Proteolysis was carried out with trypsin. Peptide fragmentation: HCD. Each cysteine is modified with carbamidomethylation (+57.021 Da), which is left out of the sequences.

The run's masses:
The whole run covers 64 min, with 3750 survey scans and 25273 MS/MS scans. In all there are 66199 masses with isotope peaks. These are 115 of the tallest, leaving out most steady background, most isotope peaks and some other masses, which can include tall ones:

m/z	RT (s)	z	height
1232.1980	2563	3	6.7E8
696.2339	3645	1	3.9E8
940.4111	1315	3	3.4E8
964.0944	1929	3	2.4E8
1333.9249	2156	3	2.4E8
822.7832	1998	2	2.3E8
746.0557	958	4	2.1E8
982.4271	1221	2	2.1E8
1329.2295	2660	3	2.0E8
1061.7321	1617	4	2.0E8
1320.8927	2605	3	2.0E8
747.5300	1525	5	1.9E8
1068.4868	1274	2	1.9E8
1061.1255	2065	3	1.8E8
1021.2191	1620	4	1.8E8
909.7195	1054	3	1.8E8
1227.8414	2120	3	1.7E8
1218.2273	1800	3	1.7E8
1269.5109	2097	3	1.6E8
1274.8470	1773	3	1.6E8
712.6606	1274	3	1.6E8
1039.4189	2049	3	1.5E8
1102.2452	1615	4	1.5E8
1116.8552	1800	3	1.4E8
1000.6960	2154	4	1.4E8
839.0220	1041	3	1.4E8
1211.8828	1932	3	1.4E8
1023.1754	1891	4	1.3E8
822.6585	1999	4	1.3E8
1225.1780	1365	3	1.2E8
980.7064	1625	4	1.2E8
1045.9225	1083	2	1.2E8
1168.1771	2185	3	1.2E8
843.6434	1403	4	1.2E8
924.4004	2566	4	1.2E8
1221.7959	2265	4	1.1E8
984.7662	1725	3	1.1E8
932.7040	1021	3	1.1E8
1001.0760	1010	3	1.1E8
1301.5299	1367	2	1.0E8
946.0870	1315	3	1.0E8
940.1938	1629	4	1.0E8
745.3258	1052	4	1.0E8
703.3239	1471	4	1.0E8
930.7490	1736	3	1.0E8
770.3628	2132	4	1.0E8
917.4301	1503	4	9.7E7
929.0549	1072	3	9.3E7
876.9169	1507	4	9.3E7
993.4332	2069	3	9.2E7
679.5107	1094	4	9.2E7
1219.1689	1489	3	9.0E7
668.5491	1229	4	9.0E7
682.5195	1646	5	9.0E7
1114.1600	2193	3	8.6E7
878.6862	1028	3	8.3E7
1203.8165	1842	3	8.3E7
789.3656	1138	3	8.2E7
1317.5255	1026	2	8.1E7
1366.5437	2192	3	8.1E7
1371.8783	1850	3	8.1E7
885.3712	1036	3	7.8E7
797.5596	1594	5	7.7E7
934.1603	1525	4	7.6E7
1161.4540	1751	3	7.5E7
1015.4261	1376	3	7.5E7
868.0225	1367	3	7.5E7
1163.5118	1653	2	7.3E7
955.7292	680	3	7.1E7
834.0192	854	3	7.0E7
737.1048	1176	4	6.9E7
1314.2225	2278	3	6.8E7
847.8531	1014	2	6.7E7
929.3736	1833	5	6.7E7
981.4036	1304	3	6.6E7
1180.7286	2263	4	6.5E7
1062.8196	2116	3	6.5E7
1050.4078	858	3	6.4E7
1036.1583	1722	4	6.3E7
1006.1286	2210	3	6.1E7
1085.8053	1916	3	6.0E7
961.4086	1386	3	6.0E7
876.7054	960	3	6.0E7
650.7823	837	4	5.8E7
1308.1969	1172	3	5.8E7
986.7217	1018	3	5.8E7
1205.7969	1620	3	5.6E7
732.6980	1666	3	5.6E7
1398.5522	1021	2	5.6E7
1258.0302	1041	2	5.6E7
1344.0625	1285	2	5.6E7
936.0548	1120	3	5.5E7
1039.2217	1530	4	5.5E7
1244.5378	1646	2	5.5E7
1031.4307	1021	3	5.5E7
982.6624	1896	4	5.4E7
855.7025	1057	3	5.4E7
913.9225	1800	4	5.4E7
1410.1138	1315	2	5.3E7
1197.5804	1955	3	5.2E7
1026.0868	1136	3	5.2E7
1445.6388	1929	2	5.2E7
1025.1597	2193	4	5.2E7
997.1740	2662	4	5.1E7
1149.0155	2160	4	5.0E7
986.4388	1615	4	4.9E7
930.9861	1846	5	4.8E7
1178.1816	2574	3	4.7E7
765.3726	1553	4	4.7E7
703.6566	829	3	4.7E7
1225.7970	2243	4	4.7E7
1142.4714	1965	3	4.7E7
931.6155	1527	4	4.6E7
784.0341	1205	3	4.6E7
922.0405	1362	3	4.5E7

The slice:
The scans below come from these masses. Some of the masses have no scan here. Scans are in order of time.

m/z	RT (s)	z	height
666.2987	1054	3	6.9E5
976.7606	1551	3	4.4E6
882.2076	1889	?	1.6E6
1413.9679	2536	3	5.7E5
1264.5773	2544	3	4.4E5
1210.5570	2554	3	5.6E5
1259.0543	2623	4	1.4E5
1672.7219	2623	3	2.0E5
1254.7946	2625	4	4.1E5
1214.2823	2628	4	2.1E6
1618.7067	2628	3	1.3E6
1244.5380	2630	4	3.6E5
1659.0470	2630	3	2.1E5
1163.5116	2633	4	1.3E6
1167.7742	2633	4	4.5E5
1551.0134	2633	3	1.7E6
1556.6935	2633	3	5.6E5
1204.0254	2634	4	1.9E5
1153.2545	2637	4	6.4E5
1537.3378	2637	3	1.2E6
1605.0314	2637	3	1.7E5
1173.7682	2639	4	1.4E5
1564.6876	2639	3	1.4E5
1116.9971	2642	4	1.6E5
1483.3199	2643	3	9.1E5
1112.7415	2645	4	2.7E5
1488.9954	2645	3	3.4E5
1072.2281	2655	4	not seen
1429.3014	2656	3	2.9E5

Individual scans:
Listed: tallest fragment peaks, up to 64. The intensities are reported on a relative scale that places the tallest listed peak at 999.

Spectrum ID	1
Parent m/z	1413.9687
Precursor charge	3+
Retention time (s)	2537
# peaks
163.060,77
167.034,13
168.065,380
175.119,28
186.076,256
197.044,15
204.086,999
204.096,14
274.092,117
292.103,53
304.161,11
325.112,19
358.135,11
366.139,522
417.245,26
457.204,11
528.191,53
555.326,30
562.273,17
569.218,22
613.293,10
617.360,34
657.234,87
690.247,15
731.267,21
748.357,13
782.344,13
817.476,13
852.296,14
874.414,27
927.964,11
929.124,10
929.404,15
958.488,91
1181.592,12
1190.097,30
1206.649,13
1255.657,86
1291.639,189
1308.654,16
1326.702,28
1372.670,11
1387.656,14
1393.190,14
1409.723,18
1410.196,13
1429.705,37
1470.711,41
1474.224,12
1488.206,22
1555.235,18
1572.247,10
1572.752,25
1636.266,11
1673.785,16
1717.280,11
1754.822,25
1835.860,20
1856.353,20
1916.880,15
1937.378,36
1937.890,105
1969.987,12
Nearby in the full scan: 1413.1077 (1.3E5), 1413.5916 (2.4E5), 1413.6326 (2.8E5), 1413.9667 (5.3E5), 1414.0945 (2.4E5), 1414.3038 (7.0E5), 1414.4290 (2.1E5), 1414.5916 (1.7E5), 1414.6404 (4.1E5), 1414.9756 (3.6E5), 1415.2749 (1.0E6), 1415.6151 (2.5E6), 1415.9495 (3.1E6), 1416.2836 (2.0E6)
Fragment matches:
y1 +R: 175.119
y5: 562.273
y6 +W: 748.357
y8 +PI: 958.488
y11 +PSI: 1255.657
y12 +A: 1326.702
b7: 782.344
b8 +F: 929.404
HexNAc-2H2O: 168.065
HexNAc-H2O: 186.076
HexNAc: 204.086
HexHexNAc: 366.139
Hex2HexNAc: 528.191
Y1++: 1470.711
Y2++: 1572.247
int(NDQ): 358.135
int(NDQV): 457.204
Y2++ iso1: 1572.752
Match: NPNNDQVFPNGTLAPSIPIWGGSWR, glycosylated (about 1502 Da of glycan, composition uncertain), taking the precursor as the M+1 isotope peak (strong)

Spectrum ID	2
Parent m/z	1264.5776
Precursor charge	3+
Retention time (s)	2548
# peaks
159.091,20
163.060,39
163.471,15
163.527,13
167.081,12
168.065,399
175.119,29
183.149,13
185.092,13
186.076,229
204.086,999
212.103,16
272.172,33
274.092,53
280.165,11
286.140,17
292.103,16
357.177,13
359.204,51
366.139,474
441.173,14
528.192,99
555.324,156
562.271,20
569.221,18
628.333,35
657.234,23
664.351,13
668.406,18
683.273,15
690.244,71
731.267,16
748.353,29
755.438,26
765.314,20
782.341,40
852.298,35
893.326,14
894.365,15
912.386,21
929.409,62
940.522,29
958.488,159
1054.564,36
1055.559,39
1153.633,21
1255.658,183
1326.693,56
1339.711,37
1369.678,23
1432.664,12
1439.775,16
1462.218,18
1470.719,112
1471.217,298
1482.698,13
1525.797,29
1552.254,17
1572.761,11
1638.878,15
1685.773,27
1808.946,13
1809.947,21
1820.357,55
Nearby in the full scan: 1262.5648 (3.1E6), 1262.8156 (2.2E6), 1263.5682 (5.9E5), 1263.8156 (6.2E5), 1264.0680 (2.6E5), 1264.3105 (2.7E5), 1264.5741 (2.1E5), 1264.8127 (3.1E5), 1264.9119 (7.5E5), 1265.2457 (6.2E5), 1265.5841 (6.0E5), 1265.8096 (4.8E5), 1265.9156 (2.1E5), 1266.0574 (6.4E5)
Fragment matches: -
Match: not identified

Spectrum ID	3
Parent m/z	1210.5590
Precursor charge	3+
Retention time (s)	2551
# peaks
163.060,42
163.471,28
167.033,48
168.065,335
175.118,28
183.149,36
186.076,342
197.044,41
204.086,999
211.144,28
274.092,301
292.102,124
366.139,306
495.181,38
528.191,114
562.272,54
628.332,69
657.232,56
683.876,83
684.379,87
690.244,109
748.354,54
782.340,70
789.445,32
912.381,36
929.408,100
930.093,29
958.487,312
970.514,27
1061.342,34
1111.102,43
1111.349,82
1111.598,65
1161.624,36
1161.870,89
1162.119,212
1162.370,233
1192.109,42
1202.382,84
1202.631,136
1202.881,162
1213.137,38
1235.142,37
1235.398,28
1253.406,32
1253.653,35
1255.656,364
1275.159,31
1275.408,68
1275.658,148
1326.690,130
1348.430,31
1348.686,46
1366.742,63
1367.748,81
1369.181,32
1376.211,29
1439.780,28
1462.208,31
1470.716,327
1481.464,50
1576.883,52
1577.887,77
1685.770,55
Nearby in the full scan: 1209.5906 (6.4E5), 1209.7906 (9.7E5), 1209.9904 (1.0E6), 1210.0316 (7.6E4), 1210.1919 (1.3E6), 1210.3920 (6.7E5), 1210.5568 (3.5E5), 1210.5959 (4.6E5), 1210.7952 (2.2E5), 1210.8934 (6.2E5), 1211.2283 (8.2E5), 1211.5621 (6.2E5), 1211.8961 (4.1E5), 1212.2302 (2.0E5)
Fragment matches:
y1 +R: 175.118
y5: 562.272
y6 +W: 748.354
y8 +PI: 958.487
y11 +PSI: 1255.656
y11++: 628.332
y12 +A: 1326.690
y13 +L: 1439.780
b7: 782.340
b8 +F: 929.408
b8-NH3: 912.381
HexNAc-2H2O: 168.065
HexNAc-H2O: 186.076
HexNAc: 204.086
HexHexNAc: 366.139
Hex2HexNAc: 528.191
Y0++: 1369.181
Y1++: 1470.716
int(IP-CO): 183.149
int(IP): 211.144
Match: NPNNDQVFPNGTLAPSIPIWGGSWR, glycosylated (about 892 Da of glycan, composition uncertain) (strong)

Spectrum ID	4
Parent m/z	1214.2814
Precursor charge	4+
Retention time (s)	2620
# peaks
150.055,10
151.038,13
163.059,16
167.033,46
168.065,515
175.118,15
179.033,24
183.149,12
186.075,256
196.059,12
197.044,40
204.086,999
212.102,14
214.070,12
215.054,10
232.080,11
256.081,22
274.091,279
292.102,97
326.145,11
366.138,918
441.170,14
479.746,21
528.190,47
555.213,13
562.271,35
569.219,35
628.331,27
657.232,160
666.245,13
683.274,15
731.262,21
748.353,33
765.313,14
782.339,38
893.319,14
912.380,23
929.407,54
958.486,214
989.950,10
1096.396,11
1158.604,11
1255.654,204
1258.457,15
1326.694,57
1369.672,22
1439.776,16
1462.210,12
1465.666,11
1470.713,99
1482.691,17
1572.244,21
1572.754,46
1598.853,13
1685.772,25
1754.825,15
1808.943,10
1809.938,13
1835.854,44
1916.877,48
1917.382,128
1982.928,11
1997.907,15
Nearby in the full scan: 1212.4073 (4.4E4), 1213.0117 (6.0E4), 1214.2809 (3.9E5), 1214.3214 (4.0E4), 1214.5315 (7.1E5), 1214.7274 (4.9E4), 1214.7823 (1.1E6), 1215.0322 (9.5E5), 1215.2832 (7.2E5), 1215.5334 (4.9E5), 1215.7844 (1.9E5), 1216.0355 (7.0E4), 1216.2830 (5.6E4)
Fragment matches:
y1 +R: 175.118
y5: 562.271
y6 +W: 748.353
y8 +PI: 958.486
y8++: 479.746
y10 +SI: 1158.604
y11 +P: 1255.654
y11++: 628.331
y12 +A: 1326.694
y13 +L: 1439.776
y17: 1808.943
b2 +NP: 212.102
b3 +N: 326.145
b5 +ND: 555.213
b6 +Q: 683.274
b7 +V: 782.339
b8 +F: 929.407
b14: 1482.691
b6-NH3: 666.245
b7-NH3: 765.313
b8-NH3: 912.380
b14-NH3: 1465.666
HexNAc-2H2O: 168.065
HexNAc-H2O: 186.075
HexNAc: 204.086
NeuAc-H2O: 274.091
NeuAc: 292.102
HexHexNAc: 366.138
Hex2HexNAc: 528.190
HexHexNAcNeuAc: 657.232
Y1++: 1470.713
Y2++: 1572.244
int(PNND): 441.170
Y2++ iso1: 1572.754
y17 iso1: 1809.938
Match: NPNNDQVFPN(HexNAc5Hex5NeuAc1)GTLAPSIPIWGGSWR (strong)

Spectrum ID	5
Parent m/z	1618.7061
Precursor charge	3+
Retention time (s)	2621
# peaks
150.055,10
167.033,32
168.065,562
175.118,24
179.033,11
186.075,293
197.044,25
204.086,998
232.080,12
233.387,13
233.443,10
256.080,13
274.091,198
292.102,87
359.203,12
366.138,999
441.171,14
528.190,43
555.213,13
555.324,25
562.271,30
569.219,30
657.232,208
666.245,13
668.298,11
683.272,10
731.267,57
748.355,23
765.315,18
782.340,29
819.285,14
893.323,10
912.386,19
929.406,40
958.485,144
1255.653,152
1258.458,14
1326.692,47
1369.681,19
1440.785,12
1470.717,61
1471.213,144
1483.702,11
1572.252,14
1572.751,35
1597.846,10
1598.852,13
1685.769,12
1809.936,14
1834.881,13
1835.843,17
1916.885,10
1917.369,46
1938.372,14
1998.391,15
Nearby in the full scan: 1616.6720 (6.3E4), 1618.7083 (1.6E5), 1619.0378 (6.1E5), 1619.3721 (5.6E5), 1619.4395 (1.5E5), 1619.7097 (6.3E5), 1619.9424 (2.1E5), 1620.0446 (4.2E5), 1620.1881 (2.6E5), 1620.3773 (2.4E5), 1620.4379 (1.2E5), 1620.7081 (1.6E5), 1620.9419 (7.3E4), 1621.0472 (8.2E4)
Fragment matches:
y1 +R: 175.118
y5: 562.271
y6 +W: 748.355
y8 +PI: 958.485
y11 +PSI: 1255.653
y12 +A: 1326.692
y15 +GTL: 1597.846
b5: 555.213
b6 +Q: 683.272
b7 +V: 782.340
b8 +F: 929.406
b6-NH3: 666.245
b7-NH3: 765.315
b8-NH3: 912.386
HexNAc-2H2O: 168.065
HexNAc-H2O: 186.075
HexNAc: 204.086
NeuAc-H2O: 274.091
NeuAc: 292.102
HexHexNAc: 366.138
Hex2HexNAc: 528.190
HexHexNAcNeuAc: 657.232
Y1++: 1470.717
Y2++: 1572.252
int(PNND): 441.171
int(PNNDQV): 668.298
Y1++ iso1: 1471.213
Y2++ iso1: 1572.751
y15 iso1: 1598.852
Match: NPNNDQVFPN(HexNAc5Hex5NeuAc1)GTLAPSIPIWGGSWR (strong)

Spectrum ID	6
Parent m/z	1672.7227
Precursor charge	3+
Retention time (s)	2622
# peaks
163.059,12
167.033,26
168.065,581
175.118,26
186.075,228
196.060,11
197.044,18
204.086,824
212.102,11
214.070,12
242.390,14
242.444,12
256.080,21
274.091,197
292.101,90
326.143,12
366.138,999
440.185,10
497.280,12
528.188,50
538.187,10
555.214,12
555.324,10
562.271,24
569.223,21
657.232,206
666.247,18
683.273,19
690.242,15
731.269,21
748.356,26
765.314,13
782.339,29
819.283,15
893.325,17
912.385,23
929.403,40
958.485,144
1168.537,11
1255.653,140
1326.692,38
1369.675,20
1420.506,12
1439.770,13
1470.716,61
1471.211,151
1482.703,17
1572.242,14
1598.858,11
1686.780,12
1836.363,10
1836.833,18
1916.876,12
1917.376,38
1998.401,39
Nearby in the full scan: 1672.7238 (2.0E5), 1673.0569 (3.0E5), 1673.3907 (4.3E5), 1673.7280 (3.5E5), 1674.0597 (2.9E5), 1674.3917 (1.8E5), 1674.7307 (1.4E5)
Fragment matches:
y1 +R: 175.118
y5: 562.271
y6 +W: 748.356
y8 +PI: 958.485
y11 +PSI: 1255.653
y12 +A: 1326.692
y13 +L: 1439.770
b2 +NP: 212.102
b3 +N: 326.143
b4 +N: 440.185
b5 +D: 555.214
b6 +Q: 683.273
b7 +V: 782.339
b8 +F: 929.403
b14: 1482.703
b5-NH3: 538.187
b6-NH3: 666.247
b7-NH3: 765.314
b8-NH3: 912.385
HexNAc-2H2O: 168.065
HexNAc-H2O: 186.075
HexNAc: 204.086
NeuAc-H2O: 274.091
NeuAc: 292.101
HexHexNAc: 366.138
Hex2HexNAc: 528.188
HexHexNAcNeuAc: 657.232
Y1++: 1470.716
Y2++: 1572.242
Y1++ iso1: 1471.211
Match: NPNNDQVFPN(HexNAc5Hex6NeuAc1)GTLAPSIPIWGGSWR (strong)

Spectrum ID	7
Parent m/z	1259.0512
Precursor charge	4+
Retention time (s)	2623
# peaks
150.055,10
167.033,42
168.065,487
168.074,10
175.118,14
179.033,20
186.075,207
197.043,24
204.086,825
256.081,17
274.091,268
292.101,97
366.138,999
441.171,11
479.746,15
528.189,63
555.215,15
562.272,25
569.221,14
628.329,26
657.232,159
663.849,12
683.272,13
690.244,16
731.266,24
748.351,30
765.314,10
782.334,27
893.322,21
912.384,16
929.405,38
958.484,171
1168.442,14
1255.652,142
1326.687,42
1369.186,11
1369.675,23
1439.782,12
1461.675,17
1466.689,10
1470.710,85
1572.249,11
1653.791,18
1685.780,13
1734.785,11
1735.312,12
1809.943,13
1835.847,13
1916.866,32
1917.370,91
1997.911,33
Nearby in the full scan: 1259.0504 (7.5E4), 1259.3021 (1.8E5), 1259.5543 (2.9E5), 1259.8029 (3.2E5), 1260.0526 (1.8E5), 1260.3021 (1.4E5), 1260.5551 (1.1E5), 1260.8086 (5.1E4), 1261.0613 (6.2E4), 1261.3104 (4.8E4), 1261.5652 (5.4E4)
Fragment matches:
y1 +R: 175.118
y5: 562.272
y6 +W: 748.351
y8 +PI: 958.484
y8++: 479.746
y11 +PSI: 1255.652
y11++: 628.329
y12 +A: 1326.687
y12++: 663.849
y13 +L: 1439.782
b5: 555.215
b6 +Q: 683.272
b7 +V: 782.334
b8 +F: 929.405
b7-NH3: 765.314
b8-NH3: 912.384
HexNAc-2H2O: 168.065
HexNAc-H2O: 186.075
HexNAc: 204.086
HexHexNAc: 366.138
Hex2HexNAc: 528.189
Y0++: 1369.186
Y1++: 1470.710
Y2++: 1572.249
int(PNND): 441.171
Match: NPNNDQVFPNGTLAPSIPIWGGSWR with an N-glycan of about 2296 Da, composition not settled (strong)

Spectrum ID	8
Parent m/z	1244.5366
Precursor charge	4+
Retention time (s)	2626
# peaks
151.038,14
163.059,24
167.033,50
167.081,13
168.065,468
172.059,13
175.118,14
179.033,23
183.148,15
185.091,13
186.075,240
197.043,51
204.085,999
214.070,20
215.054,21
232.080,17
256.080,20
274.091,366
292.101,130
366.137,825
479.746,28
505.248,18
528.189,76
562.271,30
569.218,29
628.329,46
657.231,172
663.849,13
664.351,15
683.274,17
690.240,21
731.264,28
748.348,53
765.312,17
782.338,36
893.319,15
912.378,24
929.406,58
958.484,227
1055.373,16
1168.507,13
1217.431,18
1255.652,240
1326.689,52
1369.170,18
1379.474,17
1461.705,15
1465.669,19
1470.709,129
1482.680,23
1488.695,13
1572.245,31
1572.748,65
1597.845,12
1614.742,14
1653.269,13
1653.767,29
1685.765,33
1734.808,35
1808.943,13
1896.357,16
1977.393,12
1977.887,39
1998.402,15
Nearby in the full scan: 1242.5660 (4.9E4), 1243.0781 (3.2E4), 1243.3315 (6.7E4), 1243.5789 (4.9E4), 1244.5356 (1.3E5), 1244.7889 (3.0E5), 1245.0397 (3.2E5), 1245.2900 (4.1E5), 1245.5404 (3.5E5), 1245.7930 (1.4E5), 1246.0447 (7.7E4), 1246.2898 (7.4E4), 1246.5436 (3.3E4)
Fragment matches:
y1 +R: 175.118
y4 +GSW: 505.248
y5 +G: 562.271
y6 +W: 748.348
y8 +PI: 958.484
y8++: 479.746
y11 +PSI: 1255.652
y11++: 628.329
y12 +A: 1326.689
y12++: 663.849
y15 +GTL: 1597.845
y17 +PN: 1808.943
b6: 683.274
b7 +V: 782.338
b8 +F: 929.406
b14: 1482.680
b7-NH3: 765.312
b8-NH3: 912.378
b14-NH3: 1465.669
HexNAc-2H2O: 168.065
HexNAc-H2O: 186.075
HexNAc: 204.085
NeuAc-H2O: 274.091
NeuAc: 292.101
HexHexNAc: 366.137
Hex2HexNAc: 528.189
HexHexNAcNeuAc: 657.231
Y0++: 1369.170
Y1++: 1470.709
Y2++: 1572.245
Y3++: 1653.269
int(PS-H2O): 167.081
int(PS): 185.091
y12++ iso1: 664.351
Y2++ iso1: 1572.748
Y3++ iso1: 1653.767
Match: NPNNDQVFPN(HexNAc4Hex7NeuAc1)GTLAPSIPIWGGSWR (strong)

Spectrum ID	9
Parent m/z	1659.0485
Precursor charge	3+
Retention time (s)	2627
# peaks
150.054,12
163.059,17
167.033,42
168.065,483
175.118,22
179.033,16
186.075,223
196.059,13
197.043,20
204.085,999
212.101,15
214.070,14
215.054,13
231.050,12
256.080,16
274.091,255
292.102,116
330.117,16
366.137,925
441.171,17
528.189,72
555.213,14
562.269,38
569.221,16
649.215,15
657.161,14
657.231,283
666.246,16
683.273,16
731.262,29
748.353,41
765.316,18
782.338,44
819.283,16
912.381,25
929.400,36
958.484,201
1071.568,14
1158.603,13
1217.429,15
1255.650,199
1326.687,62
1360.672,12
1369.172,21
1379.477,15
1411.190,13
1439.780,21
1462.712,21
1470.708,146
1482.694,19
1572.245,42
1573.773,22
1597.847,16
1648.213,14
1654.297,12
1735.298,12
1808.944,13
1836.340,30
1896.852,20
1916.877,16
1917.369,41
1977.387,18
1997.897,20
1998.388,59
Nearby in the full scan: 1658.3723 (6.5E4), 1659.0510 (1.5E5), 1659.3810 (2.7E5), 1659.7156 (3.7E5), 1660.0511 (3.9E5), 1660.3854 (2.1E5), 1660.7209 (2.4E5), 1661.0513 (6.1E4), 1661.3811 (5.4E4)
Fragment matches:
y1 +R: 175.118
y5: 562.269
y6 +W: 748.353
y8 +PI: 958.484
y9 +I: 1071.568
y10 +S: 1158.603
y11 +P: 1255.650
y12 +A: 1326.687
y13 +L: 1439.780
y15 +GT: 1597.847
y17 +PN: 1808.944
b2 +NP: 212.101
b5 +NND: 555.213
b6 +Q: 683.273
b7 +V: 782.338
b8 +F: 929.400
b14: 1482.694
b6-NH3: 666.246
b7-NH3: 765.316
b8-NH3: 912.381
HexNAc-2H2O: 168.065
HexNAc-H2O: 186.075
HexNAc: 204.085
NeuAc-H2O: 274.091
NeuAc: 292.102
HexHexNAc: 366.137
Hex2HexNAc: 528.189
HexHexNAcNeuAc: 657.231
Y0++: 1369.172
Y1++: 1470.708
Y2++: 1572.245
int(PNND): 441.171
Match: NPNNDQVFPN(HexNAc4Hex7NeuAc1)GTLAPSIPIWGGSWR (strong)

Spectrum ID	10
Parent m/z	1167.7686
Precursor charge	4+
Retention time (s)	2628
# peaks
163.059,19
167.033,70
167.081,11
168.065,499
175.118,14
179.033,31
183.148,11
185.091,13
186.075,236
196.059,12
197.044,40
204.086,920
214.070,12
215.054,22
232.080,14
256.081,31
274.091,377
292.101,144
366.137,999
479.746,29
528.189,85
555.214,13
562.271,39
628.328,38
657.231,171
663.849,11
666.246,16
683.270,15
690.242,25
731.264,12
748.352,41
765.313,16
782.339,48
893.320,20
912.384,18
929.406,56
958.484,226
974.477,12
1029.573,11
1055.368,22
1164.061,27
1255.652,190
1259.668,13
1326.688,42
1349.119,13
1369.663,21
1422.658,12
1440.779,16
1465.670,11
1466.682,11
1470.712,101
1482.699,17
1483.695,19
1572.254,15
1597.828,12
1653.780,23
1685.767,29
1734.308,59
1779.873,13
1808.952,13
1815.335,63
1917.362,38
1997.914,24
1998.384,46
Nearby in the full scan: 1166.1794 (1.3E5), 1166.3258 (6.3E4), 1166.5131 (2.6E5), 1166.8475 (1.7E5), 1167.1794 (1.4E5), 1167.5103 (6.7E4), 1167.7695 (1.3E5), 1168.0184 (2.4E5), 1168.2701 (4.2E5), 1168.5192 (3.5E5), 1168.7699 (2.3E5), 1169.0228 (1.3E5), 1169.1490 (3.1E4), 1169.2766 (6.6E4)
Fragment matches:
y1 +R: 175.118
y5: 562.271
y6 +W: 748.352
y8 +PI: 958.484
y8++: 479.746
y11 +PSI: 1255.652
y11++: 628.328
y12 +A: 1326.688
y12++: 663.849
y15 +GTL: 1597.828
b5: 555.214
b6 +Q: 683.270
b7 +V: 782.339
b8 +F: 929.406
b14: 1482.699
b17 +PSI: 1779.873
b6-NH3: 666.246
b7-NH3: 765.313
b8-NH3: 912.384
b14-NH3: 1465.670
HexNAc-2H2O: 168.065
HexNAc-H2O: 186.075
HexNAc: 204.086
HexHexNAc: 366.137
Hex2HexNAc: 528.189
Y1++: 1470.712
Y2++: 1572.254
Y4++: 1734.308
Y5++: 1815.335
int(PS-H2O): 167.081
int(PS): 185.091
b14-NH3 iso1: 1466.682
b14 iso1: 1483.695
Match: NPNNDQVFPNGTLAPSIPIWGGSWR with an N-glycan of about 1931 Da, composition not settled (strong)

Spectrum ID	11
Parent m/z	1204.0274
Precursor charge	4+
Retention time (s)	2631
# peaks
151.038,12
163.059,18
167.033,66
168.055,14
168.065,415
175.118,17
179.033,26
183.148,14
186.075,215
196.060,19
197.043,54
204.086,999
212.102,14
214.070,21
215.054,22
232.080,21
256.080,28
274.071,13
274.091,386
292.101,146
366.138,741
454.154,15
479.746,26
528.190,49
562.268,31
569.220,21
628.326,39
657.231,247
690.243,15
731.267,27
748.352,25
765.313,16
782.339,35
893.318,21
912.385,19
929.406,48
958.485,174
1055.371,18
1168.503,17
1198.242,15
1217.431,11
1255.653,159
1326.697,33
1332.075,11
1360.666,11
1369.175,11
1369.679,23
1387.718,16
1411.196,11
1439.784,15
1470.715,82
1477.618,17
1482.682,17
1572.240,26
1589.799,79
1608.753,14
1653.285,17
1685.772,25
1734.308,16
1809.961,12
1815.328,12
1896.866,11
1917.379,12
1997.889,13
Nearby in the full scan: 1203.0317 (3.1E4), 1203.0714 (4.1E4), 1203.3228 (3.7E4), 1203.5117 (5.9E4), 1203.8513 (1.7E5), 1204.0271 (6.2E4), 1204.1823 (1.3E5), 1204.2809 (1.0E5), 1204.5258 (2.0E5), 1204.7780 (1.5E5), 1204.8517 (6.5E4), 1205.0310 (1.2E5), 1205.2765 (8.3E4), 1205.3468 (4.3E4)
Fragment matches:
y1 +R: 175.118
y5: 562.268
y6 +W: 748.352
y8 +PI: 958.485
y8++: 479.746
y11 +PSI: 1255.653
y11++: 628.326
y12 +A: 1326.697
y13 +L: 1439.784
b2 +NP: 212.102
b7: 782.339
b8 +F: 929.406
b14: 1482.682
b7-NH3: 765.313
b8-NH3: 912.385
HexNAc-2H2O: 168.065
HexNAc-H2O: 186.075
HexNAc: 204.086
NeuAc-H2O: 274.091
NeuAc: 292.101
HexHexNAc: 366.138
Hex2HexNAc: 528.190
HexHexNAcNeuAc: 657.231
Y0++: 1369.175
Y1++: 1470.715
Y2++: 1572.240
Y3++: 1653.285
Y4++: 1734.308
Y5++: 1815.328
Y0++ iso1: 1369.679
Match: NPNNDQVFPN(HexNAc4Hex6NeuAc1)GTLAPSIPIWGGSWR (strong)

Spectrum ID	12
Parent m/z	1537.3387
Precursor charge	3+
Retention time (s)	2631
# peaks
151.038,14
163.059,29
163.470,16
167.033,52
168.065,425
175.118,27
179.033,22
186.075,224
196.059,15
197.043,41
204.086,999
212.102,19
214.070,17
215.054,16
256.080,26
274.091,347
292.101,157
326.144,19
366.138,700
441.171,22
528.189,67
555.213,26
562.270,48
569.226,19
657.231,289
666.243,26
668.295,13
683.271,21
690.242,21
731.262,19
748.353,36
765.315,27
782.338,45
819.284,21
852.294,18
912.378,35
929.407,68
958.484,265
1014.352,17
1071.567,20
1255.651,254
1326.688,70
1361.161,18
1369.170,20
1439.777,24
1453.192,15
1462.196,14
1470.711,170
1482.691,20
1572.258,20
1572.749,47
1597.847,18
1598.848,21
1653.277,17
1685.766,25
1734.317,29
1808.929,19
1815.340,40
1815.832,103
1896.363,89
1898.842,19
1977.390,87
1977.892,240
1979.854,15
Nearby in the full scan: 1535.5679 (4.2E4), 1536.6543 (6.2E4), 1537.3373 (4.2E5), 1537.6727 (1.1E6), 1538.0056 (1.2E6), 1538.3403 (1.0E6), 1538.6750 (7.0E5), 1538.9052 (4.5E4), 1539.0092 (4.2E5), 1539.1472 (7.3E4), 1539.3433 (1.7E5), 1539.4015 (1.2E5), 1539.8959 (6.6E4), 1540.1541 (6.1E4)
Fragment matches:
y1 +R: 175.118
y5: 562.270
y6 +W: 748.353
y8 +PI: 958.484
y9 +I: 1071.567
y11 +PS: 1255.651
y12 +A: 1326.688
y13 +L: 1439.777
y15 +GT: 1597.847
y17 +PN: 1808.929
b2 +NP: 212.102
b3 +N: 326.144
b5 +ND: 555.213
b6 +Q: 683.271
b7 +V: 782.338
b8 +F: 929.407
b14: 1482.691
b6-NH3: 666.243
b7-NH3: 765.315
b8-NH3: 912.378
HexNAc-2H2O: 168.065
HexNAc-H2O: 186.075
HexNAc: 204.086
NeuAc-H2O: 274.091
NeuAc: 292.101
HexHexNAc: 366.138
Hex2HexNAc: 528.189
HexHexNAcNeuAc: 657.231
Y0++: 1369.170
Y1++: 1470.711
Y2++: 1572.258
Y3++: 1653.277
Y5++: 1815.340
int(PNND): 441.171
int(PNNDQ): 569.226
int(PNNDQV): 668.295
Y2++ iso1: 1572.749
y15 iso1: 1598.848
Y5++ iso1: 1815.832
Match: NPNNDQVFPN(HexNAc3Hex6NeuAc1)GTLAPSIPIWGGSWR (strong)

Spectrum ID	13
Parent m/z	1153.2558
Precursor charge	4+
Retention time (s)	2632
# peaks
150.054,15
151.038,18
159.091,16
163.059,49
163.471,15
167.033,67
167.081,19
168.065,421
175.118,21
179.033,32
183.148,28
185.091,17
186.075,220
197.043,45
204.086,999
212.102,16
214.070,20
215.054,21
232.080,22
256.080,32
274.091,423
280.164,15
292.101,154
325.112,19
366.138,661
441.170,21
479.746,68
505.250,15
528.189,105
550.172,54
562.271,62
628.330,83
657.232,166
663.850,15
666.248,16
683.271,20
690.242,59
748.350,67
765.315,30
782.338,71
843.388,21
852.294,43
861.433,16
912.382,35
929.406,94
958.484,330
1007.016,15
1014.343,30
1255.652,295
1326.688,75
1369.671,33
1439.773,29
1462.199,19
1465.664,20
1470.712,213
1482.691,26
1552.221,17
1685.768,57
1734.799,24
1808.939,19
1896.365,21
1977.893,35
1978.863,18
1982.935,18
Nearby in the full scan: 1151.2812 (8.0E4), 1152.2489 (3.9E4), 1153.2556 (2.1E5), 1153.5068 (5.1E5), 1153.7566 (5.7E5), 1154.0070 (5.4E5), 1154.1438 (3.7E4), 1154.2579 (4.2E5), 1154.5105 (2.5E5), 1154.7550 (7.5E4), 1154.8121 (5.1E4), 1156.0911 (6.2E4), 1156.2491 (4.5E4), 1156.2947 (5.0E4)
Fragment matches: -
Match: no peptide assigned

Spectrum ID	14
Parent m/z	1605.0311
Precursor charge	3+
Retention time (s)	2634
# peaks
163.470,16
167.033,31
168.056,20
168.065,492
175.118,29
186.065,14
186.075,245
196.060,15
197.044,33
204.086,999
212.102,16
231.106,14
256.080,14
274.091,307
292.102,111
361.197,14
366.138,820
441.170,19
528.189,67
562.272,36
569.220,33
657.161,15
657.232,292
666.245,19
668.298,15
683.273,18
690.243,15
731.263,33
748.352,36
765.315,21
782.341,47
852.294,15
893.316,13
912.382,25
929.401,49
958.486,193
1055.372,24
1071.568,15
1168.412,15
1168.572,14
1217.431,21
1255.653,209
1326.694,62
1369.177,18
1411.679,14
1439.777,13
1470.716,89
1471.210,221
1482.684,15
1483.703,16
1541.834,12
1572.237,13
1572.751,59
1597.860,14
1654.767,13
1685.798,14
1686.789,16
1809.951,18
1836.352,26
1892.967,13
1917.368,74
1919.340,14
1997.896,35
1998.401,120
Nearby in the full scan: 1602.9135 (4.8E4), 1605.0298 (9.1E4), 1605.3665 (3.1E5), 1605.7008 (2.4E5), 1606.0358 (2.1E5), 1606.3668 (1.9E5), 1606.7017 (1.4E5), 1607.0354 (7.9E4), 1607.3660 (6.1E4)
Fragment matches:
y1 +R: 175.118
y2 +W: 361.197
y5 +GGS: 562.272
y6 +W: 748.352
y8 +PI: 958.486
y9 +I: 1071.568
y11 +PS: 1255.653
y12 +A: 1326.694
y13 +L: 1439.777
b2 +NP: 212.102
b6: 683.273
b7 +V: 782.341
b8 +F: 929.401
b14: 1482.684
b6-NH3: 666.245
b7-NH3: 765.315
b8-NH3: 912.382
HexNAc-2H2O: 168.065
HexNAc-H2O: 186.075
HexNAc: 204.086
NeuAc-H2O: 274.091
NeuAc: 292.102
HexHexNAc: 366.138
Hex2HexNAc: 528.189
HexHexNAcNeuAc: 657.232
Y0++: 1369.177
Y1++: 1470.716
int(PNND): 441.170
int(PNNDQV): 668.298
Y1++ iso1: 1471.210
Match: NPNNDQVFPN(HexNAc4Hex6NeuAc1)GTLAPSIPIWGGSWR (strong)

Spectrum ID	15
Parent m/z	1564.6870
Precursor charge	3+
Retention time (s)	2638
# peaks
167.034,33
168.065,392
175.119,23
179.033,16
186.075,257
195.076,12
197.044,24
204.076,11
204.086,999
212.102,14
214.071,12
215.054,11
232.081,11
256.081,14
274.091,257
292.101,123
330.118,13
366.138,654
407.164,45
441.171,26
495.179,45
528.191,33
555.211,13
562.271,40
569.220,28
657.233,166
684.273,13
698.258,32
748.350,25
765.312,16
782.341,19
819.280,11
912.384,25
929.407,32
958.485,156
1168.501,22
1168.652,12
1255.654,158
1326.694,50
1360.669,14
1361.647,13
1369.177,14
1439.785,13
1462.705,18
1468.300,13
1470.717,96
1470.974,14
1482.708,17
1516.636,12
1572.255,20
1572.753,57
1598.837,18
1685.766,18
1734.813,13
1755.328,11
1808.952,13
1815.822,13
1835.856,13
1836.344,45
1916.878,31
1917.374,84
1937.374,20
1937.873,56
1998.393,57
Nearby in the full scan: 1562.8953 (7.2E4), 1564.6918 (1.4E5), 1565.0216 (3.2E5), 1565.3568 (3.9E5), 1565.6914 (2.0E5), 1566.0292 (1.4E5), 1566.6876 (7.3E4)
Fragment matches:
y1 +R: 175.119
y5: 562.271
y6 +W: 748.350
y8 +PI: 958.485
y11 +PSI: 1255.654
y12 +A: 1326.694
y13 +L: 1439.785
y17: 1808.952
b2 +NP: 212.102
b5 +NND: 555.211
b7 +QV: 782.341
b8 +F: 929.407
b14: 1482.708
b2-NH3: 195.076
b7-NH3: 765.312
b8-NH3: 912.384
HexNAc-2H2O: 168.065
HexNAc-H2O: 186.075
HexNAc: 204.086
NeuAc-H2O: 274.091
NeuAc: 292.101
HexHexNAc: 366.138
Hex2HexNAc: 528.191
HexHexNAcNeuAc: 657.233
Y0++: 1369.177
Y1++: 1470.717
Y2++: 1572.255
int(PNND): 441.171
Y2++ iso1: 1572.753
Match: NPNNDQVFPN(HexNAc5Hex4NeuAc1)GTLAPSIPIWGGSWR (strong)

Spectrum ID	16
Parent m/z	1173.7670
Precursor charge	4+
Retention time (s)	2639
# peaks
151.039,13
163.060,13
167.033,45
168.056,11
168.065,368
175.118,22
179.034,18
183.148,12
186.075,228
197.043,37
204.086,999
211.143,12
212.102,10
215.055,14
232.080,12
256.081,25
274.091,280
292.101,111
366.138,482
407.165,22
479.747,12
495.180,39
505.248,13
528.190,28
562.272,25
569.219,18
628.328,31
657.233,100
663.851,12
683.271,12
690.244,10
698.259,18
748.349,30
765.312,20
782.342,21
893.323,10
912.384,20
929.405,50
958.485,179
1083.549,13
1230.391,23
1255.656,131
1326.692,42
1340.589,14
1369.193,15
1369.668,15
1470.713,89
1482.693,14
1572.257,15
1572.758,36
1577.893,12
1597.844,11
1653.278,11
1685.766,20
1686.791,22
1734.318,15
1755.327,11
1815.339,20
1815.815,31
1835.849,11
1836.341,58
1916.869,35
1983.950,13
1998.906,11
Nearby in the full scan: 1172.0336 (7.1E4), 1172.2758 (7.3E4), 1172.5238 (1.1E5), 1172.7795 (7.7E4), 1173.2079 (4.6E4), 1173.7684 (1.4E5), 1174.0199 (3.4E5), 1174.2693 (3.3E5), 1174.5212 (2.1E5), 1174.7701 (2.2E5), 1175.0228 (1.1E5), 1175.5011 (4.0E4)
Fragment matches:
y1 +R: 175.118
y4 +GSW: 505.248
y5 +G: 562.272
y6 +W: 748.349
y8 +PI: 958.485
y8++: 479.747
y11 +PSI: 1255.656
y11++: 628.328
y12 +A: 1326.692
y12++: 663.851
y15 +GTL: 1597.844
b2 +NP: 212.102
b6: 683.271
b7 +V: 782.342
b8 +F: 929.405
b14: 1482.693
y20-NH3++: 1083.549
b7-NH3: 765.312
b8-NH3: 912.384
HexNAc-2H2O: 168.065
HexNAc-H2O: 186.075
HexNAc: 204.086
NeuAc-H2O: 274.091
NeuAc: 292.101
HexHexNAc: 366.138
Hex2HexNAc: 528.190
HexHexNAcNeuAc: 657.233
Y1++: 1470.713
Y2++: 1572.257
Y3++: 1653.278
Y4++: 1734.318
Y5++: 1815.339
int(IP-CO): 183.148
int(IP): 211.143
Y2++ iso1: 1572.758
Match: NPNNDQVFPN(HexNAc5Hex4NeuAc1)GTLAPSIPIWGGSWR (strong)

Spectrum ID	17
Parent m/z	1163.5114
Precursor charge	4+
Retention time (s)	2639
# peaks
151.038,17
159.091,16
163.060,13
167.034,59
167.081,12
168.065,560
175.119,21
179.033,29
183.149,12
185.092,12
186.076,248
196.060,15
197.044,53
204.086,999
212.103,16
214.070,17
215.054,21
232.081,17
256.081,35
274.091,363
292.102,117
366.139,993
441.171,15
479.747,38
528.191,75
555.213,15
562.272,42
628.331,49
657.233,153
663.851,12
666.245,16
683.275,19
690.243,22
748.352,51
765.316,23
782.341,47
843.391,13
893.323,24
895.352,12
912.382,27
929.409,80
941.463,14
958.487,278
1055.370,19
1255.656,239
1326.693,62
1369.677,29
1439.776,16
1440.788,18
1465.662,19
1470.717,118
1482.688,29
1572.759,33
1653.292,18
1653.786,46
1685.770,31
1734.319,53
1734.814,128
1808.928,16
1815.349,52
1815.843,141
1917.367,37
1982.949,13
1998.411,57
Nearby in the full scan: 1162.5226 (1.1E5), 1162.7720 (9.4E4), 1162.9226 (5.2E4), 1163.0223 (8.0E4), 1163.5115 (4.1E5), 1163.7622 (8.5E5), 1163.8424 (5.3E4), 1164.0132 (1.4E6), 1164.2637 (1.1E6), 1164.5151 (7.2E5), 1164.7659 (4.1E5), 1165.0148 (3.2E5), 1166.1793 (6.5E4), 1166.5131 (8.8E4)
Fragment matches:
y1 +R: 175.119
y5: 562.272
y6 +W: 748.352
y8 +PI: 958.487
y8++: 479.747
y11 +PSI: 1255.656
y11++: 628.331
y12 +A: 1326.693
y12++: 663.851
y13 +L: 1439.776
y17: 1808.928
b2 +NP: 212.103
b5 +NND: 555.213
b6 +Q: 683.275
b7 +V: 782.341
b8 +F: 929.409
b14: 1482.688
y8-NH3: 941.463
b6-NH3: 666.245
b7-NH3: 765.316
b8-NH3: 912.382
b14-NH3: 1465.662
HexNAc-2H2O: 168.065
HexNAc-H2O: 186.076
HexNAc: 204.086
NeuAc-H2O: 274.091
NeuAc: 292.102
HexHexNAc: 366.139
Hex2HexNAc: 528.191
HexHexNAcNeuAc: 657.233
Y1++: 1470.717
Y3++: 1653.292
Y4++: 1734.319
int(PS-H2O): 167.081
int(PS): 185.092
int(PNND): 441.171
imm(W): 159.091
y13 iso1: 1440.788
Y3++ iso1: 1653.786
Y4++ iso1: 1734.814
Match: NPNNDQVFPN(HexNAc4Hex5NeuAc1)GTLAPSIPIWGGSWR (strong)

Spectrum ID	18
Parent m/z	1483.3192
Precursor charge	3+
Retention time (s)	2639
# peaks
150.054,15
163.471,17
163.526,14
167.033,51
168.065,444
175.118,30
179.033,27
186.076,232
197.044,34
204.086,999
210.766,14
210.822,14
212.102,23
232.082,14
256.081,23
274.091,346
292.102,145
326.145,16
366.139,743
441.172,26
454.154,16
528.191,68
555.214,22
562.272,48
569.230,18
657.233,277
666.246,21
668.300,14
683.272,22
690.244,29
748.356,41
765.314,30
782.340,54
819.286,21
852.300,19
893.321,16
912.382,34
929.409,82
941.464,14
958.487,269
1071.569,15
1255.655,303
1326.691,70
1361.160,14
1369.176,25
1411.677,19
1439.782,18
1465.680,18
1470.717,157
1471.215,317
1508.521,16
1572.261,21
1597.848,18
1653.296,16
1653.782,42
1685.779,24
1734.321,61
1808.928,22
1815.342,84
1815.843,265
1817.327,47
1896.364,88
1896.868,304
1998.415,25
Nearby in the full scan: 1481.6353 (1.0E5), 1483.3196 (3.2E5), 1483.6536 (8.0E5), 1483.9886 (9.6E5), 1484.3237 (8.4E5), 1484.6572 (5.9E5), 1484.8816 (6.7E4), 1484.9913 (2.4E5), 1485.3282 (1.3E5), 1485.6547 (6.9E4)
Fragment matches:
y1 +R: 175.118
y5: 562.272
y6 +W: 748.356
y8 +PI: 958.487
y9 +I: 1071.569
y11 +PS: 1255.655
y12 +A: 1326.691
y13 +L: 1439.782
y15 +GT: 1597.848
y17 +PN: 1808.928
b2 +NP: 212.102
b3 +N: 326.145
b5 +ND: 555.214
b6 +Q: 683.272
b7 +V: 782.340
b8 +F: 929.409
y8-NH3: 941.464
b6-NH3: 666.246
b7-NH3: 765.314
b8-NH3: 912.382
b14-NH3: 1465.680
HexNAc-2H2O: 168.065
HexNAc-H2O: 186.076
HexNAc: 204.086
NeuAc-H2O: 274.091
NeuAc: 292.102
HexHexNAc: 366.139
Hex2HexNAc: 528.191
HexHexNAcNeuAc: 657.233
Y0++: 1369.176
Y1++: 1470.717
Y2++: 1572.261
Y5++: 1815.342
int(PNND): 441.172
int(PNNDQ): 569.230
int(PNNDQV): 668.300
Y1++ iso1: 1471.215
Y5++ iso1: 1815.843
Match: NPNNDQVFPN(HexNAc3Hex5NeuAc1)GTLAPSIPIWGGSWR (strong)

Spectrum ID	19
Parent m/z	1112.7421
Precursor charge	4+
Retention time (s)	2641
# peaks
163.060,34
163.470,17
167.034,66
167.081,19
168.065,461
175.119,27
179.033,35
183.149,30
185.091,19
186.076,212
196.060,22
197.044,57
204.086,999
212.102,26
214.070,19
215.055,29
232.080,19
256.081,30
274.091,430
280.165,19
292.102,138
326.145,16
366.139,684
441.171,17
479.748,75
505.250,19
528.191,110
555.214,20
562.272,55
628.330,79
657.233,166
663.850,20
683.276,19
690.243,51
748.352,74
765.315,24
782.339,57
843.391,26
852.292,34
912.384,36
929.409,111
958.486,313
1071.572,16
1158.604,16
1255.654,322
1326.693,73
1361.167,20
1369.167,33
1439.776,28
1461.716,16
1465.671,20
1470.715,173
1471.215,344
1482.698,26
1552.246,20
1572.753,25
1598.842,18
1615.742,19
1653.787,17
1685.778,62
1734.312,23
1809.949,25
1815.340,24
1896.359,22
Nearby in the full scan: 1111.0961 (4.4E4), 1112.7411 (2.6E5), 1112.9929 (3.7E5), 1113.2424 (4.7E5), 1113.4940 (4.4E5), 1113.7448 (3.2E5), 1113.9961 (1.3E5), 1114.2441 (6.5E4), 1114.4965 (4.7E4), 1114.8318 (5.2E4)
Fragment matches:
y1 +R: 175.119
y4 +GSW: 505.250
y5 +G: 562.272
y6 +W: 748.352
y8 +PI: 958.486
y8++: 479.748
y9 +I: 1071.572
y10 +S: 1158.604
y11 +P: 1255.654
y11++: 628.330
y12 +A: 1326.693
y12++: 663.850
y13 +L: 1439.776
b2 +NP: 212.102
b3 +N: 326.145
b5 +ND: 555.214
b6 +Q: 683.276
b7 +V: 782.339
b8 +F: 929.409
b14: 1482.698
b7-NH3: 765.315
b8-NH3: 912.384
b14-NH3: 1465.671
HexNAc-2H2O: 168.065
HexNAc-H2O: 186.076
HexNAc: 204.086
NeuAc-H2O: 274.091
NeuAc: 292.102
HexHexNAc: 366.139
Hex2HexNAc: 528.191
HexHexNAcNeuAc: 657.233
Y0++: 1369.167
Y1++: 1470.715
Y4++: 1734.312
Y5++: 1815.340
int(PS-H2O): 167.081
int(PS): 185.091
int(PNND): 441.171
Y1++ iso1: 1471.215
Match: NPNNDQVFPN(HexNAc3Hex5NeuAc1)GTLAPSIPIWGGSWR (strong)

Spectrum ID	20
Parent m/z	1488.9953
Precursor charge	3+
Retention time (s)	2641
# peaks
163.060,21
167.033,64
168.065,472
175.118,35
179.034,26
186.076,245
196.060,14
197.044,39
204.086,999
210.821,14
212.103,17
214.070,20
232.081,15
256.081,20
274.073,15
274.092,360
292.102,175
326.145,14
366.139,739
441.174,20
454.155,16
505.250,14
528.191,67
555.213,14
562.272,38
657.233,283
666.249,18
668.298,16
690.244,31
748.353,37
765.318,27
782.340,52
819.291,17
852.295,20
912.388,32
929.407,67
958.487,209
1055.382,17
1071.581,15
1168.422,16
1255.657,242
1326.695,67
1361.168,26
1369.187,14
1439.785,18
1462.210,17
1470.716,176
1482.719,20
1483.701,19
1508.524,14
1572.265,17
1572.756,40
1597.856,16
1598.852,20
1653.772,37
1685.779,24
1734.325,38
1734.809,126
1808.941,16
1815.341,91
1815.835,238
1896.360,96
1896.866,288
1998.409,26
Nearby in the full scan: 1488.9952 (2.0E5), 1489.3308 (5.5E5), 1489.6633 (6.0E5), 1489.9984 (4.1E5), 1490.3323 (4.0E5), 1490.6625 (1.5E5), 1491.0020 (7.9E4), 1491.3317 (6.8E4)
Fragment matches:
y1 +R: 175.118
y4 +GSW: 505.250
y5 +G: 562.272
y6 +W: 748.353
y8 +PI: 958.487
y9 +I: 1071.581
y11 +PS: 1255.657
y12 +A: 1326.695
y13 +L: 1439.785
y15 +GT: 1597.856
y17 +PN: 1808.941
b2 +NP: 212.103
b3 +N: 326.145
b5 +ND: 555.213
b7 +QV: 782.340
b8 +F: 929.407
b6-NH3: 666.249
b7-NH3: 765.318
b8-NH3: 912.388
HexNAc-2H2O: 168.065
HexNAc-H2O: 186.076
HexNAc: 204.086
HexHexNAc: 366.139
Hex2HexNAc: 528.191
Y0++: 1369.187
Y1++: 1470.716
Y2++: 1572.265
Y5++: 1815.341
int(PNND): 441.174
int(PNNDQV): 668.298
Y2++ iso1: 1572.756
y15 iso1: 1598.852
Y5++ iso1: 1815.835
Match: NPNNDQVFPNGTLAPSIPIWGGSWR carrying about 1728 Da of N-glycan of unsettled composition (strong)

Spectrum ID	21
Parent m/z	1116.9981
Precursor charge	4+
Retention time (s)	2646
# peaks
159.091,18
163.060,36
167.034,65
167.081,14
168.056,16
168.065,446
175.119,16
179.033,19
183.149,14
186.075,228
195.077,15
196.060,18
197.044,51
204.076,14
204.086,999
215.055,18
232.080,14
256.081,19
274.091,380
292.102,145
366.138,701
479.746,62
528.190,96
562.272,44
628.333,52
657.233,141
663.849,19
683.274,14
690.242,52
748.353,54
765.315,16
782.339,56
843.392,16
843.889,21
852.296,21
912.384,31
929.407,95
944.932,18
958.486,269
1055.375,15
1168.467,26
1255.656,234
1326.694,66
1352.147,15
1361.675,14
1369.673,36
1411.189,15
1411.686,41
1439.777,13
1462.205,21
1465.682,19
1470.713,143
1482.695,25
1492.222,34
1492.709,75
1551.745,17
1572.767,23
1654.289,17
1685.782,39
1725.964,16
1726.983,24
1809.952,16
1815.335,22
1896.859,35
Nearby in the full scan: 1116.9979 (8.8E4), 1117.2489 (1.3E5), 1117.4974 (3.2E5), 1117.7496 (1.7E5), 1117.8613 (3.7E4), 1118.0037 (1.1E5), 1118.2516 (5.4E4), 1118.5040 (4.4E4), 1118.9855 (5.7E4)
Fragment matches:
y1 +R: 175.119
y5: 562.272
y6 +W: 748.353
y8 +PI: 958.486
y8++: 479.746
y11 +PSI: 1255.656
y11++: 628.333
y12 +A: 1326.694
y12++: 663.849
y13 +L: 1439.777
b6: 683.274
b7 +V: 782.339
b8 +F: 929.407
b14: 1482.695
b2-NH3: 195.077
b7-NH3: 765.315
b8-NH3: 912.384
b14-NH3: 1465.682
HexNAc-2H2O: 168.065
HexNAc-H2O: 186.075
HexNAc: 204.086
HexHexNAc: 366.138
Hex2HexNAc: 528.190
Y1++: 1470.713
Y5++: 1815.335
imm(W): 159.091
Match: NPNNDQVFPNGTLAPSIPIWGGSWR carrying about 1728 Da of N-glycan of unsettled composition (strong)

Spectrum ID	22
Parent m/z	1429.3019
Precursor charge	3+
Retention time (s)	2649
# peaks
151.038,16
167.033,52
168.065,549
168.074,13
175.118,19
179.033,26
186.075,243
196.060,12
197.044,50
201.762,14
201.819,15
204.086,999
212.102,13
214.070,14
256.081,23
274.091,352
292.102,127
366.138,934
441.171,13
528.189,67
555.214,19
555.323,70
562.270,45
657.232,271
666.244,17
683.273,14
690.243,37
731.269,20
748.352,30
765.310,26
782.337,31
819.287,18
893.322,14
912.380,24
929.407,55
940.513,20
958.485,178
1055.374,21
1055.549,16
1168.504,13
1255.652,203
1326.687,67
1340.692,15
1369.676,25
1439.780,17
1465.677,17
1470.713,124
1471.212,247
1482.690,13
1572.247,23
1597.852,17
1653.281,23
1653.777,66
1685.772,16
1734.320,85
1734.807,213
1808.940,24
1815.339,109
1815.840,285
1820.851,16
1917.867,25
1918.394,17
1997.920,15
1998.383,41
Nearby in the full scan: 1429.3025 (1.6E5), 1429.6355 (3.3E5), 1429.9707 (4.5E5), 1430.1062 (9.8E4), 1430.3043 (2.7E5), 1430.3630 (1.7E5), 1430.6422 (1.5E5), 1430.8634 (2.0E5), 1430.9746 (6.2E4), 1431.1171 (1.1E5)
Fragment matches:
y1 +R: 175.118
y5: 562.270
y6 +W: 748.352
y8 +PI: 958.485
y11 +PSI: 1255.652
y12 +A: 1326.687
y13 +L: 1439.780
y15 +GT: 1597.852
y17 +PN: 1808.940
b2 +NP: 212.102
b5 +NND: 555.214
b6 +Q: 683.273
b7 +V: 782.337
b8 +F: 929.407
b14: 1482.690
b6-NH3: 666.244
b7-NH3: 765.310
b8-NH3: 912.380
b14-NH3: 1465.677
HexNAc-2H2O: 168.065
HexNAc-H2O: 186.075
HexNAc: 204.086
NeuAc-H2O: 274.091
NeuAc: 292.102
HexHexNAc: 366.138
Hex2HexNAc: 528.189
HexHexNAcNeuAc: 657.232
Y1++: 1470.713
Y2++: 1572.247
Y3++: 1653.281
Y4++: 1734.320
Y5++: 1815.339
int(PNND): 441.171
Y1++ iso1: 1471.212
Y3++ iso1: 1653.777
Y4++ iso1: 1734.807
Y5++ iso1: 1815.840
Match: NPNNDQVFPN(HexNAc3Hex4NeuAc1)GTLAPSIPIWGGSWR (strong)

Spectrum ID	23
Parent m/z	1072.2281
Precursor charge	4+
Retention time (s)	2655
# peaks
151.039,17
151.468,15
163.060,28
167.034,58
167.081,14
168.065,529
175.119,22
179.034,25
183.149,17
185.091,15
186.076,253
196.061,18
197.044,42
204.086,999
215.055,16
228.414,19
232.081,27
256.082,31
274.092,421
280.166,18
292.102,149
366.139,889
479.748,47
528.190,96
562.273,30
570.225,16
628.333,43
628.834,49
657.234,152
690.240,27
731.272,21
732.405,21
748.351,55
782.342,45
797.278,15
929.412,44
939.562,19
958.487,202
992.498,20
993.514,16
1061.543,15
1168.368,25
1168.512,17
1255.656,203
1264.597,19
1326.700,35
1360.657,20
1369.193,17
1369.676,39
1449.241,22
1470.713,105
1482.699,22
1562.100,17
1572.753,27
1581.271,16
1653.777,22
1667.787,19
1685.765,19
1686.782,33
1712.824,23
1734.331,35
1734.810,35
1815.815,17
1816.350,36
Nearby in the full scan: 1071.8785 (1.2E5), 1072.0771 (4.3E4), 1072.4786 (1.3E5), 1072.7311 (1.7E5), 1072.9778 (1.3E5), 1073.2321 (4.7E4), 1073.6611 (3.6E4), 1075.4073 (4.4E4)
Fragment matches: -
Match: unknown

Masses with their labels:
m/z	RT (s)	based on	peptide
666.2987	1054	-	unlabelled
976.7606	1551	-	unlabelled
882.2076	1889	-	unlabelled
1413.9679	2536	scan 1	NPNNDQVFPNGTLAPSIPIWGGSWR plus an N-glycan near 1502 Da; its composition is open, taking the precursor as the M+1 isotope peak
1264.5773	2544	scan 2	unlabelled
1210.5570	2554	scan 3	NPNNDQVFPNGTLAPSIPIWGGSWR plus an N-glycan near 892 Da; its composition is open
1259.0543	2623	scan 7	NPNNDQVFPNGTLAPSIPIWGGSWR with an N-glycan of about 2296 Da, composition not settled
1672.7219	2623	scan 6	NPNNDQVFPN(HexNAc5Hex6NeuAc1)GTLAPSIPIWGGSWR
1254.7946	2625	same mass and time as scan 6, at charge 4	NPNNDQVFPN(HexNAc5Hex6NeuAc1)GTLAPSIPIWGGSWR
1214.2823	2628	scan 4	NPNNDQVFPN(HexNAc5Hex5NeuAc1)GTLAPSIPIWGGSWR
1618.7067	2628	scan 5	NPNNDQVFPN(HexNAc5Hex5NeuAc1)GTLAPSIPIWGGSWR
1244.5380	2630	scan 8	NPNNDQVFPN(HexNAc4Hex7NeuAc1)GTLAPSIPIWGGSWR
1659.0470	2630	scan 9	NPNNDQVFPN(HexNAc4Hex7NeuAc1)GTLAPSIPIWGGSWR
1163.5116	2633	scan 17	NPNNDQVFPN(HexNAc4Hex5NeuAc1)GTLAPSIPIWGGSWR
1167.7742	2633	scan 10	NPNNDQVFPNGTLAPSIPIWGGSWR, glycosylated (about 1931 Da of glycan, composition uncertain)
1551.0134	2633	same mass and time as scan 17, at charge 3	NPNNDQVFPN(HexNAc4Hex5NeuAc1)GTLAPSIPIWGGSWR
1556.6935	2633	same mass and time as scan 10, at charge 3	NPNNDQVFPNGTLAPSIPIWGGSWR with an N-glycan of about 1931 Da, composition not settled
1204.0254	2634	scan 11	NPNNDQVFPN(HexNAc4Hex6NeuAc1)GTLAPSIPIWGGSWR
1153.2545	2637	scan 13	unlabelled
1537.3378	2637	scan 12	NPNNDQVFPN(HexNAc3Hex6NeuAc1)GTLAPSIPIWGGSWR
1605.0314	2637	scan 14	NPNNDQVFPN(HexNAc4Hex6NeuAc1)GTLAPSIPIWGGSWR
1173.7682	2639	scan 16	NPNNDQVFPN(HexNAc5Hex4NeuAc1)GTLAPSIPIWGGSWR
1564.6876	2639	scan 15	NPNNDQVFPN(HexNAc5Hex4NeuAc1)GTLAPSIPIWGGSWR
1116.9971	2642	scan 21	NPNNDQVFPNGTLAPSIPIWGGSWR, glycosylated (about 1728 Da of glycan, composition uncertain)
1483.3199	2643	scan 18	NPNNDQVFPN(HexNAc3Hex5NeuAc1)GTLAPSIPIWGGSWR
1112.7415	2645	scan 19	NPNNDQVFPN(HexNAc3Hex5NeuAc1)GTLAPSIPIWGGSWR
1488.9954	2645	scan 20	NPNNDQVFPNGTLAPSIPIWGGSWR with an N-glycan of about 1728 Da, composition not settled
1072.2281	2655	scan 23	unlabelled
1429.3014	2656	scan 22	NPNNDQVFPN(HexNAc3Hex4NeuAc1)GTLAPSIPIWGGSWR